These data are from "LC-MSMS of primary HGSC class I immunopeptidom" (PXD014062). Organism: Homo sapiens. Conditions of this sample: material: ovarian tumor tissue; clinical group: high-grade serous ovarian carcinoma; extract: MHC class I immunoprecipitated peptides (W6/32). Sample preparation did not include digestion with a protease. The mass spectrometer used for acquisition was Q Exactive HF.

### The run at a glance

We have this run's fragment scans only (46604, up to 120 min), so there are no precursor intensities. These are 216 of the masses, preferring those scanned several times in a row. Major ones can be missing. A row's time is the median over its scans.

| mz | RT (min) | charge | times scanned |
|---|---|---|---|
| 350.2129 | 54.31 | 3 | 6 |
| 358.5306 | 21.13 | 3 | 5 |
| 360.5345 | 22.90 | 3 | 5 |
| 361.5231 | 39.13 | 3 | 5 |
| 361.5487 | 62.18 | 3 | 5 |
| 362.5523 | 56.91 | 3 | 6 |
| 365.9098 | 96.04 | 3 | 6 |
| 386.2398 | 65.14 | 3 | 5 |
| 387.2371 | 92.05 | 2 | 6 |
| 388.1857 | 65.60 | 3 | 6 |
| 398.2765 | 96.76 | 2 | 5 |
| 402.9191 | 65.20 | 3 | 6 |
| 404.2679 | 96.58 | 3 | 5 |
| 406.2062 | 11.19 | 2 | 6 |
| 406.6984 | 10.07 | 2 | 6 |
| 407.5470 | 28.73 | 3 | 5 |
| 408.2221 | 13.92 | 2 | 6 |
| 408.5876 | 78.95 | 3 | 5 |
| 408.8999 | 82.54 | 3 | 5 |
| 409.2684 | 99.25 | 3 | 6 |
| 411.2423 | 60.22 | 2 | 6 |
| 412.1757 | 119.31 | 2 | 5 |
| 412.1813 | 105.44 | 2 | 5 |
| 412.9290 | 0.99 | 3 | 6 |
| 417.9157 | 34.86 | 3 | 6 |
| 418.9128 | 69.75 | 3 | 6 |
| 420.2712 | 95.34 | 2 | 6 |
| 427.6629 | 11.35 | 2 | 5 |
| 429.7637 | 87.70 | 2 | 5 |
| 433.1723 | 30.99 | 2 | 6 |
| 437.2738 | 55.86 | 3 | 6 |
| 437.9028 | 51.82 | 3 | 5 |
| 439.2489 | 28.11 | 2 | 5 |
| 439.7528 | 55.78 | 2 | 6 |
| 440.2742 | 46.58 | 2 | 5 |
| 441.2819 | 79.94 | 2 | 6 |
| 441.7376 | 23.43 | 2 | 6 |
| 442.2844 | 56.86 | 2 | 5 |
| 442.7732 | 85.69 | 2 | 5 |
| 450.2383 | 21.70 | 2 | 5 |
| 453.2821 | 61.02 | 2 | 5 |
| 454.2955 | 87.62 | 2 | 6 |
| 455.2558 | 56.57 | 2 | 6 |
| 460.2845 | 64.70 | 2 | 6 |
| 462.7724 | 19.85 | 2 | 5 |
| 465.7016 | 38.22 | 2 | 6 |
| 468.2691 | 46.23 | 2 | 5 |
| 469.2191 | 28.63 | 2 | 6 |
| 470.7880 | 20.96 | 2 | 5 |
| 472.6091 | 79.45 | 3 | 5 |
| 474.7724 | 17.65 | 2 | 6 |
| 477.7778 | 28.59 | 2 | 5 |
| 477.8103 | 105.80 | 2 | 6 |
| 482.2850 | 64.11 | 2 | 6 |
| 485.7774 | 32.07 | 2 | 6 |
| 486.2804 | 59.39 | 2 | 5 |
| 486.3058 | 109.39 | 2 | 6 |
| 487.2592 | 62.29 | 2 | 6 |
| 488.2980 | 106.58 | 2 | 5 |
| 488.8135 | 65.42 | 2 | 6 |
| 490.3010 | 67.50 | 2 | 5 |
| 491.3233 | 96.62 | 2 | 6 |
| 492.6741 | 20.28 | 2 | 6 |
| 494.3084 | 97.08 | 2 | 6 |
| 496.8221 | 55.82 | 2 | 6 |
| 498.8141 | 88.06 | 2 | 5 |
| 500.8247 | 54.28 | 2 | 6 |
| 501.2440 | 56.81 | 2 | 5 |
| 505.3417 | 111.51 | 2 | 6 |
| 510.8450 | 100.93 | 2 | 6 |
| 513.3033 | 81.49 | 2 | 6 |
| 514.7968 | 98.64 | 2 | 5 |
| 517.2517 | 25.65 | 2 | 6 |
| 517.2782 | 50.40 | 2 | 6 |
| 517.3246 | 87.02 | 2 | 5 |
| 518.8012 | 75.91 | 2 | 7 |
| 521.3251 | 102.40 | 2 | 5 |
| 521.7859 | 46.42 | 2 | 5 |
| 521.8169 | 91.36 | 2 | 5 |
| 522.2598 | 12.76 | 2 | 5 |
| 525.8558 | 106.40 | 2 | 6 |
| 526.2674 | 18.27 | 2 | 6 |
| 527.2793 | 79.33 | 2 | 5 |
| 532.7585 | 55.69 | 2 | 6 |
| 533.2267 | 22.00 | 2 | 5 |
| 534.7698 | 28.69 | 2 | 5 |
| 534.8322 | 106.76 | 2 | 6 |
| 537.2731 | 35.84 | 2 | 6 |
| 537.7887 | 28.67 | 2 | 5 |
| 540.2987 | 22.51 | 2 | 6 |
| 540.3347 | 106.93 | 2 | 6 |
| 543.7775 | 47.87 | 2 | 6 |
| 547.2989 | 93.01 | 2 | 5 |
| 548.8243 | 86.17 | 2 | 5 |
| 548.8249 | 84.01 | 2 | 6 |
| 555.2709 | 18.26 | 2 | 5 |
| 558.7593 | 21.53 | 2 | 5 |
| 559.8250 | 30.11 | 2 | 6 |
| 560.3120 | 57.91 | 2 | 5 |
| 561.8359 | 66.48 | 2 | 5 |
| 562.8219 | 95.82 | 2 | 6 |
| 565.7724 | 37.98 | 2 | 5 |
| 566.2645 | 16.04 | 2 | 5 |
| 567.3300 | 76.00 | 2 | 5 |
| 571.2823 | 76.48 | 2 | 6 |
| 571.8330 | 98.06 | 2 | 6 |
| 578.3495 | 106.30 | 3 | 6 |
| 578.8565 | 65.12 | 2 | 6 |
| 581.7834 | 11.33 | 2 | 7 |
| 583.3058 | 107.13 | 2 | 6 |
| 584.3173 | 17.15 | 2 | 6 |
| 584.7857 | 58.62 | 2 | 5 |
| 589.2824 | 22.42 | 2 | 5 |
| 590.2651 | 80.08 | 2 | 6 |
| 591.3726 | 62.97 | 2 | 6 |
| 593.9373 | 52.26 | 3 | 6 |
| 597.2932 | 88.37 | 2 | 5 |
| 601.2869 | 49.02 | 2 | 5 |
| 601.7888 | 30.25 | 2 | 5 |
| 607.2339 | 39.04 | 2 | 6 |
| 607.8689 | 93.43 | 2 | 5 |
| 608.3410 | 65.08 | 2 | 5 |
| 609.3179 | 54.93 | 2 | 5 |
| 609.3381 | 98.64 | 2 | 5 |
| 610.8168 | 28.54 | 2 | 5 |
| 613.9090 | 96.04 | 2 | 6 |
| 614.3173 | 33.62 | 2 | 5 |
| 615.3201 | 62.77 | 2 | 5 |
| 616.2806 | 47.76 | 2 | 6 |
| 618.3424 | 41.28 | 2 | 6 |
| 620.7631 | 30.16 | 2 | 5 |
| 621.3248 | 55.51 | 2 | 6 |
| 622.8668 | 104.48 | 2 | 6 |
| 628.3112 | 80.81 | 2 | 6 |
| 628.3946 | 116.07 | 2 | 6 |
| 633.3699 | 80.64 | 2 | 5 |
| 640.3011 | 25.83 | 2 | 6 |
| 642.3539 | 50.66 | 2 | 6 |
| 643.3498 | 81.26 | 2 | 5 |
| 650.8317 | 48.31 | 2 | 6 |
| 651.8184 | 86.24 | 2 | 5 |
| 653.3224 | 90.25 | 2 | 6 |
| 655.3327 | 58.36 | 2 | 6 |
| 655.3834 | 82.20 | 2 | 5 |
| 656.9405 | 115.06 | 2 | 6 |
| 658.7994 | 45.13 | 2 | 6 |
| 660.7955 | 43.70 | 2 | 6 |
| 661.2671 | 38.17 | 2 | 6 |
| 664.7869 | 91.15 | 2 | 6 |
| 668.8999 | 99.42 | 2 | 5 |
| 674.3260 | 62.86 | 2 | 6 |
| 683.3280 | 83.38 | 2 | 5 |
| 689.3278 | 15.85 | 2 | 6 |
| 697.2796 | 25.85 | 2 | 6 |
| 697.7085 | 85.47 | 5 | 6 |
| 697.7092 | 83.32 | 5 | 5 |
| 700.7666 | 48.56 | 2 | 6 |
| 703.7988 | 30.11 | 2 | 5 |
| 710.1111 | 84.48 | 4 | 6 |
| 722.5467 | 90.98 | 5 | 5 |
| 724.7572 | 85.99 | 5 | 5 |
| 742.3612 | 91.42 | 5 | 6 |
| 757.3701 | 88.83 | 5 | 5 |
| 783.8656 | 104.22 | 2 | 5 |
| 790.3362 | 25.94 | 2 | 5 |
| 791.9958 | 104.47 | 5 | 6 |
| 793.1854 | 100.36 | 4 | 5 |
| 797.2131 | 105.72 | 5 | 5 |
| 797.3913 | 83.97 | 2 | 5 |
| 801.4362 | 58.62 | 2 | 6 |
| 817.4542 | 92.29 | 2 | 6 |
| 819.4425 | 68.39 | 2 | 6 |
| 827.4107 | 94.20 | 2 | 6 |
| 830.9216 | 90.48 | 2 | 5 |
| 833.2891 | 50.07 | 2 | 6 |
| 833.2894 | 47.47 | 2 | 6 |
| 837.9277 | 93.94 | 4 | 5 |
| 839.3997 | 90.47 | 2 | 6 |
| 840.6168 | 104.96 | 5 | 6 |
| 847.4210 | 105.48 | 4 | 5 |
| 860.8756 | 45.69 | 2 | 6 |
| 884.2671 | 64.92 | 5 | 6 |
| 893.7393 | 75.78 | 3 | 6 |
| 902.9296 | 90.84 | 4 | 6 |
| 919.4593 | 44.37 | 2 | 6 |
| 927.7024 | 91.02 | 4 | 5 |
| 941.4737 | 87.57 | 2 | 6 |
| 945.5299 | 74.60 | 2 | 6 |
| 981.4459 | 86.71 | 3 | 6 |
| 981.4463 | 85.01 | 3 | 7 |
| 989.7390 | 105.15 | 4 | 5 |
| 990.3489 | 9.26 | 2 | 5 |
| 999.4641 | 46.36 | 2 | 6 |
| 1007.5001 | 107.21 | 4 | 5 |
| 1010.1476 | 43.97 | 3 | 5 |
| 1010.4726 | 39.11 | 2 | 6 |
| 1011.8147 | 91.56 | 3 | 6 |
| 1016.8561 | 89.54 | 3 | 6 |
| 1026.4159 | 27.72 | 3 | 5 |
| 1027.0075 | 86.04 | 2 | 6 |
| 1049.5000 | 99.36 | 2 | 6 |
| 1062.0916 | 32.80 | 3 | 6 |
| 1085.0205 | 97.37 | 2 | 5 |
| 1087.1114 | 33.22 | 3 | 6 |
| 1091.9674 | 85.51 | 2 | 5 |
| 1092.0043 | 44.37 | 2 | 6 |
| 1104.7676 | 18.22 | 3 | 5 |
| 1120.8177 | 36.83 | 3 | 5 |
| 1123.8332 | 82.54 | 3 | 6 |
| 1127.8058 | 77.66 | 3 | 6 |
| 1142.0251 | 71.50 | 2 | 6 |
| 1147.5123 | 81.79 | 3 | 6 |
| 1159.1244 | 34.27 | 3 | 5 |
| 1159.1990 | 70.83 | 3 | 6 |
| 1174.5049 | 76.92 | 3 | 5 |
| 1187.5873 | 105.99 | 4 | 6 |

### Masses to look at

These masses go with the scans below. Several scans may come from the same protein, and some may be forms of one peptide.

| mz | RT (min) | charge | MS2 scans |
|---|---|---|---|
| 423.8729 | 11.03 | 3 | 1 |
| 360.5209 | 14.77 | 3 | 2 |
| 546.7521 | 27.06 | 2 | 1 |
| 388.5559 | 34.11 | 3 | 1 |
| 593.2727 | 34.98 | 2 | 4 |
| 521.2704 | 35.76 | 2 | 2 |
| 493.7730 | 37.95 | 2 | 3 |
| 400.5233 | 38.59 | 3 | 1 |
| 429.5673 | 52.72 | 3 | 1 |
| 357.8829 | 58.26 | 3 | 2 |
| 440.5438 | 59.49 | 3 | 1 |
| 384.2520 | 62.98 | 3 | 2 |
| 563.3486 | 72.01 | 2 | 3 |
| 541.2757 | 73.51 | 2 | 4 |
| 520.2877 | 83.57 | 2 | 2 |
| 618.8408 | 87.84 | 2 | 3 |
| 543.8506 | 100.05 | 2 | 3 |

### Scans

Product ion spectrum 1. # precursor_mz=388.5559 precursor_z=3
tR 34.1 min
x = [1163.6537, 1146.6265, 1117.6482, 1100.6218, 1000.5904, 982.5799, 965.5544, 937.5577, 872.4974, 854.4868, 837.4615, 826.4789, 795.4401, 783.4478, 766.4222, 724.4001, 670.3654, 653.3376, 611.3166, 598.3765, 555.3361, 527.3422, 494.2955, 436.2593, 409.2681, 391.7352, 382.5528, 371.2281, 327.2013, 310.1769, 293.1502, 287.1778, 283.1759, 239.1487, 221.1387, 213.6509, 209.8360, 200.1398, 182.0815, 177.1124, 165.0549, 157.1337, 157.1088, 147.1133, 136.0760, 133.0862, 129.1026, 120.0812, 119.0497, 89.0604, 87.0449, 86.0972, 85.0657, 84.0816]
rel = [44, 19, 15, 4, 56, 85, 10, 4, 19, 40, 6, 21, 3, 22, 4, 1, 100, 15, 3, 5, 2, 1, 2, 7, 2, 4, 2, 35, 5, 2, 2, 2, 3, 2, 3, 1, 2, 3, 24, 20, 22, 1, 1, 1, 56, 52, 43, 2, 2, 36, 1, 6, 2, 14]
Match: RIREDIAKY (secure)
Assignments:
* 182.0815 = y1
* 310.1769 = y2
* 494.2955 = y4
* 213.6509 = b3 2+
* 555.3361 = b4
* 670.3654 = b5
* 783.4478 = b6
* 854.4868 = b7
* 982.5799 = b8
* 293.1502 = y2-NH3
* 409.2681 = b3-NH3
* 653.3376 = b5-NH3
* 766.4222 = b6-NH3
* 837.4615 = b7-NH3
* 965.5544 = b8-NH3
* 527.3422 = a4
* 382.5528 = prec-H2O 3+
* 1163.6537 = prec
* 200.1398 = AK internal
* 84.0816 = imm. K-NH3
* 86.0972 = imm. L/I
* 136.0760 = imm. Y

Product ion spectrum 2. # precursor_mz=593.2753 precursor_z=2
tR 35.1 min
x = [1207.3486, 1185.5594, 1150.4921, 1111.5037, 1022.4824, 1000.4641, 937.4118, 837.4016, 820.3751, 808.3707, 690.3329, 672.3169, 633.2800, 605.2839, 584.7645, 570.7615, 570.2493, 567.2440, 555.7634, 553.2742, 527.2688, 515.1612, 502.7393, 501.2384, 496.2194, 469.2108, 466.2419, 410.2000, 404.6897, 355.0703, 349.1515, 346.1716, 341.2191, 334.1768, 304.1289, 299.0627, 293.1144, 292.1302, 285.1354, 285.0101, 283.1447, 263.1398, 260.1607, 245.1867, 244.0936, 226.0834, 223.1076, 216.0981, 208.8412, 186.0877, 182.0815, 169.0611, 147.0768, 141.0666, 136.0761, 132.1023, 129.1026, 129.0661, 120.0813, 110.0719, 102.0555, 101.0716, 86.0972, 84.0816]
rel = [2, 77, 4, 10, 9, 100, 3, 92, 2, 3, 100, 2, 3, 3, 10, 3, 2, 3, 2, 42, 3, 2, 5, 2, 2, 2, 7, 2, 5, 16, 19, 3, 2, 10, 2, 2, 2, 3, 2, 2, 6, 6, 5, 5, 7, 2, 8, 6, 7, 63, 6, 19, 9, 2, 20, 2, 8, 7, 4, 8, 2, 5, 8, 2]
Match: GQYFHSRQY (secure)
Assignments:
* 182.0815 = y1
* 466.2419 = y3
* 553.2742 = y4
* 690.3329 = y5
* 837.4016 = y6
* 1000.4641 = y7
* 186.0877 = b2
* 349.1515 = b3
* 496.2194 = b4
* 633.2800 = b5
* 502.7393 = b8 2+
* 292.1302 = y2-H2O
* 293.1144 = y2-NH3
* 672.3169 = y5-H2O
* 820.3751 = y6-NH3
* 410.2000 = y6-H2O 2+
* 1111.5037 = y8-NH3
* 555.7634 = y8-H2O 2+
* 169.0611 = b2-NH3
* 605.2839 = a5
* 584.7645 = prec-NH3 2+
* 285.1354 = FH internal
* 101.0716 = imm. Q
* 110.0719 = imm. H
* 120.0813 = imm. F
* 136.0761 = imm. Y

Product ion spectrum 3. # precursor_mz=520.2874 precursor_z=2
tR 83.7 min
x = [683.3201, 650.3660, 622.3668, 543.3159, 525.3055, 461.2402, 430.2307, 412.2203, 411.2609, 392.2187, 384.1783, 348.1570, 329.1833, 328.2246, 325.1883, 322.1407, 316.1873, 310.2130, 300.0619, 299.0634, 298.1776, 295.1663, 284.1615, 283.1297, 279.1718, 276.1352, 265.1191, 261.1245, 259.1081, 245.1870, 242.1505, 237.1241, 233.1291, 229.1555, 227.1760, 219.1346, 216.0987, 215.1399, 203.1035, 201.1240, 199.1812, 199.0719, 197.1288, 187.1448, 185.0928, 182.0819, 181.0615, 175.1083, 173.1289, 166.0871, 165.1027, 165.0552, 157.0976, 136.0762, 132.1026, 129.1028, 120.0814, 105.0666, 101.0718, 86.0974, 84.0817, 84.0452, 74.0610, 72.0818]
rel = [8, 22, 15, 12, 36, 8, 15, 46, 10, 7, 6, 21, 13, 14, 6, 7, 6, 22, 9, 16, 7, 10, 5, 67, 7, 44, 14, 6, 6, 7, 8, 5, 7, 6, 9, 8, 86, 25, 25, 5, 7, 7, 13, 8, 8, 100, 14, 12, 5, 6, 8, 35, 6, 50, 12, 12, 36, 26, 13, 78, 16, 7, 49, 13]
Match: SQITILTTY (secure)
Assignments:
* 182.0819 = y1
* 283.1297 = y2
* 384.1783 = y3
* 216.0987 = b2
* 329.1833 = b3
* 430.2307 = b4
* 543.3159 = b5
* 265.1191 = y2-H2O
* 199.0719 = b2-NH3
* 412.2203 = b4-H2O
* 525.3055 = b5-H2O
* 175.1083 = TT-CO internal
* 185.0928 = TT-H2O internal
* 187.1448 = IT-CO internal
* 197.1288 = IT-H2O internal
* 199.1812 = IL-CO internal
* 203.1035 = TT internal
* 215.1399 = IT internal
* 227.1760 = IL internal
* 242.1505 = QI internal
* 298.1776 = LTT-H2O internal
* 310.2130 = ITI-H2O internal
* 316.1873 = LTT internal
* 328.2246 = ITI internal
* 74.0610 = imm. T
* 84.0452 = imm. Q-NH3
* 86.0974 = imm. L/I
* 101.0718 = imm. Q
* 136.0762 = imm. Y

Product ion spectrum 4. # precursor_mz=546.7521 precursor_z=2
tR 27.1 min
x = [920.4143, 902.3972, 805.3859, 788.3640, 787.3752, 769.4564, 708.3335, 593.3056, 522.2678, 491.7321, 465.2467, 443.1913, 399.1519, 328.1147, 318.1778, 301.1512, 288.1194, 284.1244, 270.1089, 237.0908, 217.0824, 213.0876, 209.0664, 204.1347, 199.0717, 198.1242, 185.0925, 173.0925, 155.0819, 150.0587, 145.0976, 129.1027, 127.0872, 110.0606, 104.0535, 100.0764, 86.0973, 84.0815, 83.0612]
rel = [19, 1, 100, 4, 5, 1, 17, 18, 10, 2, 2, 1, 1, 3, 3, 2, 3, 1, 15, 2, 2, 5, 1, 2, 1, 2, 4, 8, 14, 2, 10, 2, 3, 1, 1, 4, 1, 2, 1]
Match: ATDPDAGFNGK (secure)
Assignments:
* 204.1347 = y2
* 318.1778 = y3
* 465.2467 = y4
* 522.2678 = y5
* 593.3056 = y6
* 708.3335 = y7
* 805.3859 = y8
* 920.4143 = y9
* 173.0925 = b2
* 288.1194 = b3
* 129.1027 = y1-H2O
* 301.1512 = y3-NH3
* 787.3752 = y8-H2O
* 788.3640 = y8-NH3
* 902.3972 = y9-H2O
* 155.0819 = b2-H2O
* 270.1089 = b3-H2O
* 145.0976 = a2
* 185.0925 = DP-CO internal
* 199.0717 = TD-H2O internal
* 213.0876 = DP internal
* 217.0824 = TD internal
* 284.1244 = PDA internal
* 328.1147 = DPD internal
* 399.1519 = DPDA internal
* 84.0815 = imm. K-NH3

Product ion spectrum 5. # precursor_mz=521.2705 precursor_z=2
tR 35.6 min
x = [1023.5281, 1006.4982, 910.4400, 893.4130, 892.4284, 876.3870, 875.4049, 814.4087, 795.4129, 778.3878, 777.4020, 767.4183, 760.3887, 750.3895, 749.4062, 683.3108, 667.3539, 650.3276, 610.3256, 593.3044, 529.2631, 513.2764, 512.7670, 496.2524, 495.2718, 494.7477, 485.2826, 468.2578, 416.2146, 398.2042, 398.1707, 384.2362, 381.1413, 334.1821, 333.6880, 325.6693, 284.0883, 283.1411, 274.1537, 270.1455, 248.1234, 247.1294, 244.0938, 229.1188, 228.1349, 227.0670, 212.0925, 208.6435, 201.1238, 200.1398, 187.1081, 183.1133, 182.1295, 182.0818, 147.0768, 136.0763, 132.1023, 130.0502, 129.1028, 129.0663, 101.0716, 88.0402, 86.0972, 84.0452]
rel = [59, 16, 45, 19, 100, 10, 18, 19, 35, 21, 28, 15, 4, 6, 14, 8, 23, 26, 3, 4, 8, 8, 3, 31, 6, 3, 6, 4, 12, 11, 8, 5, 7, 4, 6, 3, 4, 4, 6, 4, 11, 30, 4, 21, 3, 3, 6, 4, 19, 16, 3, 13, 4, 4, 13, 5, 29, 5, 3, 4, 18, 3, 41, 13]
Match: QVREPGQDL (secure)
Assignments:
* 132.1023 = y1
* 247.1294 = y2
* 529.2631 = y5
* 814.4087 = y7
* 228.1349 = b2
* 384.2362 = b3
* 513.2764 = b4
* 667.3539 = b6
* 334.1821 = b6 2+
* 795.4129 = b7
* 910.4400 = b8
* 229.1188 = y2-H2O
* 495.2718 = b4-H2O
* 496.2524 = b4-NH3
* 593.3044 = b5-NH3
* 650.3276 = b6-NH3
* 325.6693 = b6-NH3 2+
* 777.4020 = b7-H2O
* 778.3878 = b7-NH3
* 892.4284 = b8-H2O
* 893.4130 = b8-NH3
* 101.0716 = a1
* 200.1398 = a2
* 485.2826 = a4
* 767.4183 = a7
* 244.0938 = QD internal
* 283.1411 = PGQ internal
* 398.1707 = PGQD internal
* 84.0452 = imm. E-H2O
* 86.0972 = imm. L/I
* 88.0402 = imm. D

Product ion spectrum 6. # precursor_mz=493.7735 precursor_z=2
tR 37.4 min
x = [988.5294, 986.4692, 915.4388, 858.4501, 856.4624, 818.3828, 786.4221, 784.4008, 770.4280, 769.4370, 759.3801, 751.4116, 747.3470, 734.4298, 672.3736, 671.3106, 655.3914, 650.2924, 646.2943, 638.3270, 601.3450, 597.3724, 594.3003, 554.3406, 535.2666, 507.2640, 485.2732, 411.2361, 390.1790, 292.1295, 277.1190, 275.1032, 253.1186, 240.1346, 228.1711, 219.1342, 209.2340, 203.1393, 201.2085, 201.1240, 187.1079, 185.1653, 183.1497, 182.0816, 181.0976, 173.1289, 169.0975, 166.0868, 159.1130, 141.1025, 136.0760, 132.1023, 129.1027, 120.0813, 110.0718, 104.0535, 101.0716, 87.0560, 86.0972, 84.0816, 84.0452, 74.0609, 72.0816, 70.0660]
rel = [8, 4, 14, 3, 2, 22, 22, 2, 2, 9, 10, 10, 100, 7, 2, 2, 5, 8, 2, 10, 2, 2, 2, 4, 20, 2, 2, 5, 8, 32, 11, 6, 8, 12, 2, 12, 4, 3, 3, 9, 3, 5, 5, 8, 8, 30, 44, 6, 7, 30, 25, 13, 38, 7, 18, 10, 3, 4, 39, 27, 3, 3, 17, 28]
Match: KVINAAHSF (secure)
Assignments:
* 166.0868 = y1
* 253.1186 = y2
* 390.1790 = y3
* 646.2943 = y6
* 759.3801 = y7
* 858.4501 = y8
* 228.1711 = b2
* 597.3724 = b6
* 734.4298 = b7
* 411.2361 = b8 2+
* 72.0816 = imm. V
* 84.0816 = imm. K-NH3
* 86.0972 = imm. L/I
* 87.0560 = imm. N
* 110.0718 = imm. H
* 120.0813 = imm. F

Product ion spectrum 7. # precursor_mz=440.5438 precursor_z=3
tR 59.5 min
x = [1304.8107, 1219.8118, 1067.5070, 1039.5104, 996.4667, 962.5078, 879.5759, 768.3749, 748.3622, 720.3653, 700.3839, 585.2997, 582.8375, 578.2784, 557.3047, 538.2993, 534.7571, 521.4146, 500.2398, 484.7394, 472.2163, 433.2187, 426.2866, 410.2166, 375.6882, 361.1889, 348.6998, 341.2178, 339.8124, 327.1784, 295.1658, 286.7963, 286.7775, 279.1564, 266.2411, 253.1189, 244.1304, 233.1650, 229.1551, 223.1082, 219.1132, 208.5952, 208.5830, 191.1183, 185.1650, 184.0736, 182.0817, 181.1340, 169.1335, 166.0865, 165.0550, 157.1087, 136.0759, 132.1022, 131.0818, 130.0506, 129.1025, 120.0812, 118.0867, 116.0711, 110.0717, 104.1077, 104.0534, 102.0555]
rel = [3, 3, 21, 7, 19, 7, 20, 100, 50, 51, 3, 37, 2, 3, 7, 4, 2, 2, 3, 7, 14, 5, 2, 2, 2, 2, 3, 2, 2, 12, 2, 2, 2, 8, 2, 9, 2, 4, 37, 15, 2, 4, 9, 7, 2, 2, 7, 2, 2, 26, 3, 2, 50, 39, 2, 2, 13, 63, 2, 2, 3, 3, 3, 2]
Match: RQRPDDPMASF (secure)
Assignments:
* 166.0865 = y1
* 253.1189 = y2
* 327.1784 = b5 2+
* 768.3749 = b6
* 433.2187 = b7 2+
* 996.4667 = b8
* 1067.5070 = b9
* 375.6882 = b6-H2O 2+
* 1039.5104 = a9
* 104.0534 = imm. M
* 120.0812 = imm. F

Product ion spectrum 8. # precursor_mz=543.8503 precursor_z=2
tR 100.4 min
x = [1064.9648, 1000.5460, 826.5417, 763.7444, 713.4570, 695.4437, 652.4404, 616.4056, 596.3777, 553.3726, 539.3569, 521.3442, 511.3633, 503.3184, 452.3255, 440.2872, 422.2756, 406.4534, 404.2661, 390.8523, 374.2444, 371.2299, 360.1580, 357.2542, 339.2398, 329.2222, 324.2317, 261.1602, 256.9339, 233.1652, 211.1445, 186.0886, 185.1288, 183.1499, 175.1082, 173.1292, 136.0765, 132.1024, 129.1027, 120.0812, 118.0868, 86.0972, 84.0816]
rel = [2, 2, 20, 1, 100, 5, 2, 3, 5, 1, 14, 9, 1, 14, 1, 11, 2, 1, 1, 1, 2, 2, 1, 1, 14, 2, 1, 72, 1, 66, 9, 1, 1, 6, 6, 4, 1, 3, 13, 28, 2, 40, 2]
Match: FLLPIKTVGV (secure)
Assignments:
* 118.0868 = y1
* 175.1082 = y2
* 503.3184 = y5
* 616.4056 = y6
* 713.4570 = y7
* 826.5417 = y8
* 261.1602 = b2
* 374.2444 = b3
* 695.4437 = b6-NH3
* 233.1652 = a2
* 183.1499 = LP-CO internal
* 211.1445 = LP internal
* 324.2317 = LLP internal
* 339.2398 = PIK internal
* 440.2872 = PIKT internal
* 452.3255 = LPIK internal
* 539.3569 = PIKTV internal
* 596.3777 = PIKTVG internal
* 84.0816 = imm. K-NH3
* 86.0972 = imm. L/I
* 120.0812 = imm. F

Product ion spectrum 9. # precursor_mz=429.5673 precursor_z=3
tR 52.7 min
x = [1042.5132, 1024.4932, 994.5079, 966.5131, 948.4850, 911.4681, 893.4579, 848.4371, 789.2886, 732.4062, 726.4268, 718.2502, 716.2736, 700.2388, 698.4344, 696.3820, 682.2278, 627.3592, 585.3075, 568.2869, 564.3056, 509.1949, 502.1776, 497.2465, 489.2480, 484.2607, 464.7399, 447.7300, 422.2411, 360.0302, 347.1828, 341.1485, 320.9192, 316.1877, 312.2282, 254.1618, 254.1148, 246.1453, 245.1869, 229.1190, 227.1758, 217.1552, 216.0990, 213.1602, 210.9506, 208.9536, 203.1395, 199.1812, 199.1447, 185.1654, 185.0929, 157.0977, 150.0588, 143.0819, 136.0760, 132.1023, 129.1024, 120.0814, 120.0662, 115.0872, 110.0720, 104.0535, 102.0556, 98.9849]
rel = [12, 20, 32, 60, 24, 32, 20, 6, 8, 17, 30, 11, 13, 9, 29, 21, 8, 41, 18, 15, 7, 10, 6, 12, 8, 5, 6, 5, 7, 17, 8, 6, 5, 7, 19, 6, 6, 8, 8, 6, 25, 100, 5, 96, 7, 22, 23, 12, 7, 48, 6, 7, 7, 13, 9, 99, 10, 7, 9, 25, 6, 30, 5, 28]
Match: RPQDAKNTMIL (secure)
Assignments:
* 132.1023 = y1
* 245.1869 = y2
* 254.1618 = b2
* 497.2465 = b4
* 568.2869 = b5
* 696.3820 = b6
* 911.4681 = b8
* 1042.5132 = b9
* 227.1758 = y2-H2O
* 893.4579 = b8-H2O
* 447.7300 = b8-NH3 2+
* 1024.4932 = b9-H2O
* 341.1485 = PQD internal
* 104.0535 = imm. M

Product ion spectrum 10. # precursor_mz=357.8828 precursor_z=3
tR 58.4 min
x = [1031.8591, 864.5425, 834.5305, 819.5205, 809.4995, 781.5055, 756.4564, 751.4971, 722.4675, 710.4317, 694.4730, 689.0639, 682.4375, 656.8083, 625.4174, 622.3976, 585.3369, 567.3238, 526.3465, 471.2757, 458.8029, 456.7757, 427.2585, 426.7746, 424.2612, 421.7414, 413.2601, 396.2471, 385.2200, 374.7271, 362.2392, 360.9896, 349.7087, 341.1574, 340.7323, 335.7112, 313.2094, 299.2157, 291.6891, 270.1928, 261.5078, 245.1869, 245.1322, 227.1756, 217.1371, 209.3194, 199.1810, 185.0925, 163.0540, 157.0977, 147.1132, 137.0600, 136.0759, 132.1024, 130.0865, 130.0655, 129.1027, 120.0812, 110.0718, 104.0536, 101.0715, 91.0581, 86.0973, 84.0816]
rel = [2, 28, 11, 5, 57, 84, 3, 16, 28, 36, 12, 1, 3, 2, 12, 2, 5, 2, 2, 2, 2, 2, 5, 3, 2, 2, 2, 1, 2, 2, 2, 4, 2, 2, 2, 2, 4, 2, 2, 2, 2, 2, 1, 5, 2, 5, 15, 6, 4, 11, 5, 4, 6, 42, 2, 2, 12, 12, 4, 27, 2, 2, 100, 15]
Match: SPKLRQVML (secure)
Assignments:
* 132.1024 = y1
* 185.0925 = b2
* 157.0977 = b3 2+
* 291.6891 = b5 2+
* 710.4317 = b6
* 809.4995 = b7
* 245.1322 = y2-H2O
* 396.2471 = b7-H2O 2+
* 682.4375 = a6
* 781.5055 = a7
* 270.1928 = LR internal
* 526.3465 = KLRQ internal
* 722.4675 = PKLRQV internal
* 84.0816 = imm. K-NH3
* 86.0973 = imm. L/I
* 101.0715 = imm. Q
* 104.0536 = imm. M

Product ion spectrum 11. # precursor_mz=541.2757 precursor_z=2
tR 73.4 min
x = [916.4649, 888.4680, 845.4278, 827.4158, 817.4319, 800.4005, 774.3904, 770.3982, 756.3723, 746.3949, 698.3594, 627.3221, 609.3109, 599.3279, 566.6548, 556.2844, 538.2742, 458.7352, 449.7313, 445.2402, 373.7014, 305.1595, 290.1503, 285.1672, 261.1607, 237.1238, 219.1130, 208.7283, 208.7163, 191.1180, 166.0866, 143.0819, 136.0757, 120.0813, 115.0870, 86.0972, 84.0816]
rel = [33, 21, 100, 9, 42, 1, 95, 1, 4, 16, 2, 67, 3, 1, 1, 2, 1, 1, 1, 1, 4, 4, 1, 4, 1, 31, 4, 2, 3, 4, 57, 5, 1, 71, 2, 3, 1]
Match: RQPSSAFAAF (secure)
Assignments:
* 166.0866 = y1
* 237.1238 = y2
* 285.1672 = b2
* 556.2844 = b5
* 627.3221 = b6
* 774.3904 = b7
* 845.4278 = b8
* 916.4649 = b9
* 458.7352 = b9 2+
* 219.1130 = y2-H2O
* 290.1503 = y3-H2O
* 538.2742 = b5-H2O
* 609.3109 = b6-H2O
* 305.1595 = b6-H2O 2+
* 827.4158 = b8-H2O
* 449.7313 = b9-H2O 2+
* 599.3279 = a6
* 746.3949 = a7
* 817.4319 = a8
* 888.4680 = a9
* 115.0870 = AA-CO internal
* 143.0819 = AA internal
* 120.0813 = imm. F

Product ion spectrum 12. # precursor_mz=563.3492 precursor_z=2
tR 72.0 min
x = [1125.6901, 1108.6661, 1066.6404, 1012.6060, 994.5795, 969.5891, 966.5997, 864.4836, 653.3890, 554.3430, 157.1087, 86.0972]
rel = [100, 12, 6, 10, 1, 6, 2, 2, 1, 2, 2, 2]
Match: RPFLRPNII (probable)
Assignments:
* 969.5891 = y8
* 994.5795 = b8
* 653.3890 = b5-NH3
* 864.4836 = b7-NH3
* 966.5997 = a8
* 554.3430 = prec-H2O 2+
* 1125.6901 = prec
* 86.0972 = imm. L/I

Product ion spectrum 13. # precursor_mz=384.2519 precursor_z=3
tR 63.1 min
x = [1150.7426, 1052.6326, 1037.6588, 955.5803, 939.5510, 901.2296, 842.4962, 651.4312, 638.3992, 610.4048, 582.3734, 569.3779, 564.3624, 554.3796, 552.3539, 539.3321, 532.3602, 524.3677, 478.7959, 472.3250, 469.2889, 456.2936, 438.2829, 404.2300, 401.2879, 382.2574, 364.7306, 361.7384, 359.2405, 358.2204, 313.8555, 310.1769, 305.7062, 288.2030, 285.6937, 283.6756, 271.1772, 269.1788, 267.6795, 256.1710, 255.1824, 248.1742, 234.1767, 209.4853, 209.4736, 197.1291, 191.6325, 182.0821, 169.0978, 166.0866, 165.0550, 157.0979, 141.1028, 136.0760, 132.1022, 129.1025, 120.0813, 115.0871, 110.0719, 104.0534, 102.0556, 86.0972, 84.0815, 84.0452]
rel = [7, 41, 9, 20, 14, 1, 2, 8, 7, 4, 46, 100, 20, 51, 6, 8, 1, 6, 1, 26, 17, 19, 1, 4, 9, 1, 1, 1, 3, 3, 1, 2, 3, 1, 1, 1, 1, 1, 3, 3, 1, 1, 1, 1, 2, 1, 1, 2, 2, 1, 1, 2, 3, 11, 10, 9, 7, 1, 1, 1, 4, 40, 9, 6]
Match: SPRKLPALRL (secure)
Assignments:
* 132.1022 = y1
* 288.2030 = y2
* 401.2879 = y3
* 472.3250 = y4
* 569.3779 = y5
* 532.3602 = y9 2+
* 469.2889 = b4
* 582.3734 = b5
* 271.1772 = y2-NH3
* 552.3539 = y5-NH3
* 564.3624 = b5-H2O
* 157.0979 = a2
* 554.3796 = a5
* 1150.7426 = prec
* 141.1028 = PA-CO internal
* 169.0978 = PA internal
* 382.2574 = PRK internal
* 438.2829 = PALR internal
* 84.0815 = imm. K-NH3
* 86.0972 = imm. L/I

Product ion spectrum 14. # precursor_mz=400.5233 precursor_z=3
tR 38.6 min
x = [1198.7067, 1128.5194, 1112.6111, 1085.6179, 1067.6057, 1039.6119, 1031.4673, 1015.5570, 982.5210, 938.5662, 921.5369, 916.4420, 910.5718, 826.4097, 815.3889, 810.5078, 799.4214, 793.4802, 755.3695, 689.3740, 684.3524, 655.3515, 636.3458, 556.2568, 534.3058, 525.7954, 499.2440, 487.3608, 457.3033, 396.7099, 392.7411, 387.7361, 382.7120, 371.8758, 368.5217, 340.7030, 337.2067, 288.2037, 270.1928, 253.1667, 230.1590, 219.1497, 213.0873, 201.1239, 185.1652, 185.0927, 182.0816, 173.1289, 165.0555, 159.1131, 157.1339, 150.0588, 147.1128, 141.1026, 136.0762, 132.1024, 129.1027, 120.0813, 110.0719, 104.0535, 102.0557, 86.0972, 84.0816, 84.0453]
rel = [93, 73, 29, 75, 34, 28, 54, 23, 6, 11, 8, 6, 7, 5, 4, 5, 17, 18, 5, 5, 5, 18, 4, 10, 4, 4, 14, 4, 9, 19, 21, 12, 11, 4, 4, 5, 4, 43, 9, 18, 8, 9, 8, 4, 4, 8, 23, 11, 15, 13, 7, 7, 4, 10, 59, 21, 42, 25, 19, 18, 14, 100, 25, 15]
Match: APDTMKRYSM (secure)
Assignments:
* 150.0588 = y1
* 556.2568 = y4
* 684.3524 = y5
* 815.3889 = y6
* 916.4420 = y7
* 1031.4673 = y8
* 1128.5194 = y9
* 141.1026 = a2
* 84.0816 = imm. K-NH3
* 104.0535 = imm. M
* 136.0762 = imm. Y

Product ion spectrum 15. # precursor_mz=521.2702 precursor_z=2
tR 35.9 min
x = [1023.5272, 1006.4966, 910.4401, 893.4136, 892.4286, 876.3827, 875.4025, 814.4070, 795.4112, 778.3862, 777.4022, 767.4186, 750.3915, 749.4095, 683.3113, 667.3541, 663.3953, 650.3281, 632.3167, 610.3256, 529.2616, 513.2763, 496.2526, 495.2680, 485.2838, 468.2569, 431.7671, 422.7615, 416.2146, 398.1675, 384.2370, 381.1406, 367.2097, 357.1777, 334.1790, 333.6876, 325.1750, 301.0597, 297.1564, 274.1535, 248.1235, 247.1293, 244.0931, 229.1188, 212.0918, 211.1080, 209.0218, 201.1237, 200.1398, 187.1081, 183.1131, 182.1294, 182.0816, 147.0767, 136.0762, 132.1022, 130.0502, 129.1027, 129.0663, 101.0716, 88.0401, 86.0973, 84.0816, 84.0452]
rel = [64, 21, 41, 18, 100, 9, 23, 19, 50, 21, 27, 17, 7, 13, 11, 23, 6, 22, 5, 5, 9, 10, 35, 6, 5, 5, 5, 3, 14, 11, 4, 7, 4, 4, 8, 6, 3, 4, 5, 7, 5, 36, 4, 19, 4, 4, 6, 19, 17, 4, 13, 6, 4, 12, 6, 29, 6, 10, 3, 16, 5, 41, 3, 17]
The same precursor as scan 5 and at about the same time. Recurring here: that scan's b6, b6 2+, b7, b8, y1, y2, y5 and y7.
Match: QVREPGQDL (secure)
Assignments:
* 132.1022 = y1
* 247.1293 = y2
* 529.2616 = y5
* 814.4070 = y7
* 384.2370 = b3
* 513.2763 = b4
* 610.3256 = b5
* 667.3541 = b6
* 334.1790 = b6 2+
* 795.4112 = b7
* 910.4401 = b8
* 229.1188 = y2-H2O
* 357.1777 = y3-H2O
* 211.1080 = b2-NH3
* 367.2097 = b3-NH3
* 495.2680 = b4-H2O
* 496.2526 = b4-NH3
* 297.1564 = b5-NH3 2+
* 650.3281 = b6-NH3
* 325.1750 = b6-H2O 2+
* 777.4022 = b7-H2O
* 778.3862 = b7-NH3
* 892.4286 = b8-H2O
* 893.4136 = b8-NH3
* 101.0716 = a1
* 200.1398 = a2
* 485.2838 = a4
* 767.4186 = a7
* 244.0931 = QD internal
* 398.1675 = PGQD internal
* 84.0452 = imm. E-H2O
* 86.0973 = imm. L/I
* 88.0401 = imm. D

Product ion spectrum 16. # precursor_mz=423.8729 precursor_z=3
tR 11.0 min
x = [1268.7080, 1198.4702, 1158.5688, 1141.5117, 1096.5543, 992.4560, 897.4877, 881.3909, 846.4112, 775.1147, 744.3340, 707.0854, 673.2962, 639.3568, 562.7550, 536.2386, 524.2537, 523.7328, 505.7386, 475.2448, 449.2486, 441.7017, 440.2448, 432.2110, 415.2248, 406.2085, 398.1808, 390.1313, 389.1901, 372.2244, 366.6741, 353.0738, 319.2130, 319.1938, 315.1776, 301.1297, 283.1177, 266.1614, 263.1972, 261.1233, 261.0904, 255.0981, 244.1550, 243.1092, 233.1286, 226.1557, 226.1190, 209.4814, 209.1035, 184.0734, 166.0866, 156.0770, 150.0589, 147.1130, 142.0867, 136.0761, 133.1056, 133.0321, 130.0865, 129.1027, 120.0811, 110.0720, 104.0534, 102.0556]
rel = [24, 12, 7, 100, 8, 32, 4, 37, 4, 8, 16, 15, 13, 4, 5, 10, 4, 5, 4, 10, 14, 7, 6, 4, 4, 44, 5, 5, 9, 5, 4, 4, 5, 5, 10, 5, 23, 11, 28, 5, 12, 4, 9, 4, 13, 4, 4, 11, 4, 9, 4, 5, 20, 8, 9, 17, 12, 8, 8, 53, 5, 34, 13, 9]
Match: KPYHAHKEEM (secure)
Assignments:
* 150.0589 = y1
* 536.2386 = y4
* 673.2962 = y5
* 744.3340 = y6
* 881.3909 = y7
* 1141.5117 = y9
* 226.1557 = b2
* 261.0904 = y2-H2O
* 390.1313 = y3-H2O
* 398.1808 = PYH internal
* 102.0556 = imm. E
* 104.0534 = imm. M
* 110.0720 = imm. H
* 136.0761 = imm. Y

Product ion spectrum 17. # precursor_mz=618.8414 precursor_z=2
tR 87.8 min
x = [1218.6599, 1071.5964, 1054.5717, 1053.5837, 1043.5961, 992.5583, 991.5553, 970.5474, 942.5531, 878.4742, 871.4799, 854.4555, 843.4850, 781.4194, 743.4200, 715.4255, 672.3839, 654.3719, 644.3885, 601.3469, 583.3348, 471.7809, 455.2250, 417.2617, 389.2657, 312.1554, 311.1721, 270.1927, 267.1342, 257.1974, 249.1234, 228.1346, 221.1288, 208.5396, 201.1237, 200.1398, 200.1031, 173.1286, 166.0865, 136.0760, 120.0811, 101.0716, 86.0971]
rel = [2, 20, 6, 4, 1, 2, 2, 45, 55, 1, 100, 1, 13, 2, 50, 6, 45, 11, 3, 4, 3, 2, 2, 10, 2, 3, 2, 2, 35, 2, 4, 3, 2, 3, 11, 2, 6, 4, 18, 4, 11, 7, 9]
Match: RLFPSAAQVTF (secure)
Assignments:
* 166.0865 = y1
* 267.1342 = y2
* 270.1927 = b2
* 417.2617 = b3
* 601.3469 = b5
* 672.3839 = b6
* 743.4200 = b7
* 871.4799 = b8
* 970.5474 = b9
* 1071.5964 = b10
* 249.1234 = y2-H2O
* 583.3348 = b5-H2O
* 654.3719 = b6-H2O
* 854.4555 = b8-NH3
* 1053.5837 = b10-H2O
* 1054.5717 = b10-NH3
* 389.2657 = a3
* 644.3885 = a6
* 715.4255 = a7
* 843.4850 = a8
* 942.5531 = a9
* 1043.5961 = a10
* 173.1286 = VT-CO internal
* 200.1031 = AQ internal
* 200.1398 = QV-CO internal
* 201.1237 = VT internal
* 228.1346 = QV internal
* 455.2250 = PSAAQ internal
* 86.0971 = imm. L/I
* 101.0716 = imm. Q
* 120.0811 = imm. F

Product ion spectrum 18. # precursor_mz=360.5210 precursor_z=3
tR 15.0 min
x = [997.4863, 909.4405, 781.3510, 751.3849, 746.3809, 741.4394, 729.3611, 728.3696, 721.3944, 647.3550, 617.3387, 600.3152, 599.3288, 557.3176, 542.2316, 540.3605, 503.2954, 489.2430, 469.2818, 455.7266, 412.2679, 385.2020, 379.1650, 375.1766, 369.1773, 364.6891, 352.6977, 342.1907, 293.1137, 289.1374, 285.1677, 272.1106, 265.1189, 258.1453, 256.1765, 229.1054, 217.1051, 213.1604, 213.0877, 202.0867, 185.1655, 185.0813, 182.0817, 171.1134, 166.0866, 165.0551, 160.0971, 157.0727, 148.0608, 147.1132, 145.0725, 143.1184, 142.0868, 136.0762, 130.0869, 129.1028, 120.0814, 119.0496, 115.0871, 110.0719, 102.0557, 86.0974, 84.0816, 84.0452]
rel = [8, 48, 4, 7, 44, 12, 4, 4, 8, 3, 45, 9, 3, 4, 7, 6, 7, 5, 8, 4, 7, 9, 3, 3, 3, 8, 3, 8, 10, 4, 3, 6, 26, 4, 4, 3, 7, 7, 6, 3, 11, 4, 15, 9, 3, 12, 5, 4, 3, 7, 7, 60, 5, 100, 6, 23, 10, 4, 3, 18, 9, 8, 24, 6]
Match: AVYENAREK (secure)
Assignments:
* 147.1132 = y1
* 503.2954 = y4
* 617.3387 = y5
* 746.3809 = y6
* 909.4405 = y7
* 171.1134 = b2
* 129.1028 = y1-H2O
* 130.0869 = y1-NH3
* 258.1453 = y2-H2O
* 599.3288 = y5-H2O
* 600.3152 = y5-NH3
* 728.3696 = y6-H2O
* 729.3611 = y6-NH3
* 364.6891 = y6-H2O 2+
* 143.1184 = a2
* 265.1189 = YE-CO internal
* 293.1137 = YE internal
* 342.1907 = NAR internal
* 84.0452 = imm. E-H2O
* 84.0816 = imm. K-NH3
* 102.0557 = imm. E
* 136.0762 = imm. Y

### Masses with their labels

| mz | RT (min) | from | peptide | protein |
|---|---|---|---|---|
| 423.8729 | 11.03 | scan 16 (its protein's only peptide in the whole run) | KPYHAHKEEM | GLYR1 (rests on one peptide) |
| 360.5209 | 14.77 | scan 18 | AVYENAREK | INTS8 |
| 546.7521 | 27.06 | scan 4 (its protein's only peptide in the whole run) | ATDPDAGFNGK | FAT2 (rests on one peptide) |
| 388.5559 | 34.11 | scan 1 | RIREDIAKY | SLU7 |
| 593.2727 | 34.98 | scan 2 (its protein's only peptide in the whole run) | GQYFHSRQY | FMO1 (or a close relative) (rests on one peptide) |
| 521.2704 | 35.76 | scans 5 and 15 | QVREPGQDL | C3 |
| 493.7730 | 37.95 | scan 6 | KVINAAHSF | GMPS |
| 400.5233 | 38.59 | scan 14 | APDTMKRYSM | TRIM29 |
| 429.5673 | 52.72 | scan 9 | RPQDAKNTMIL | C3 |
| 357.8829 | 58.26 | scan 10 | SPKLRQVML | INTS8 |
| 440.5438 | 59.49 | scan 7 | RQRPDDPMASF | SLU7 |
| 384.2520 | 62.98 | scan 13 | SPRKLPALRL | MED25 |
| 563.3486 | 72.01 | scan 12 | RPFLRPNII | ZNFX1 |
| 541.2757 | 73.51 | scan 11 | RQPSSAFAAF | C3 |
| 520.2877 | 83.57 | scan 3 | SQITILTTY | ZNFX1 |
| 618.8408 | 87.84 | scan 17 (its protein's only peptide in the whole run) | RLFPSAAQVTF | STEAP3 (rests on one peptide) |
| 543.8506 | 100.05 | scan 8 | FLLPIKTVGV | GMPS |

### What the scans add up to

- Scans 1 and 7: 2 peptides of Pre-mRNA-splicing factor SLU7 (SLU7, O95391). These scans cover residues 266-274 and 573-583 of its 586 residues.
- Scans 3 and 12: 2 peptides of NFX1-type zinc finger-containing protein 1 (ZNFX1, Q9P2E3). These scans cover residues 350-358 and 1152-1160 of its 1918 residues.
- Scans 5, 9, 11 and 15: 3 peptides of Complement C3 (C3, P01024). These scans cover residues 506-514, 1060-1069 and 1376-1386 of its 1663 residues.
- Scans 6 and 8: 2 peptides of GMP synthase [glutamine-hydrolyzing] (GMPS, P49915). These scans cover residues 295-303 and 510-519 of its 693 residues.
- Scans 10 and 18: 2 peptides of Integrator complex subunit 8 (INTS8, Q75QN2). These scans cover residues 269-277 and 604-612 of its 995 residues.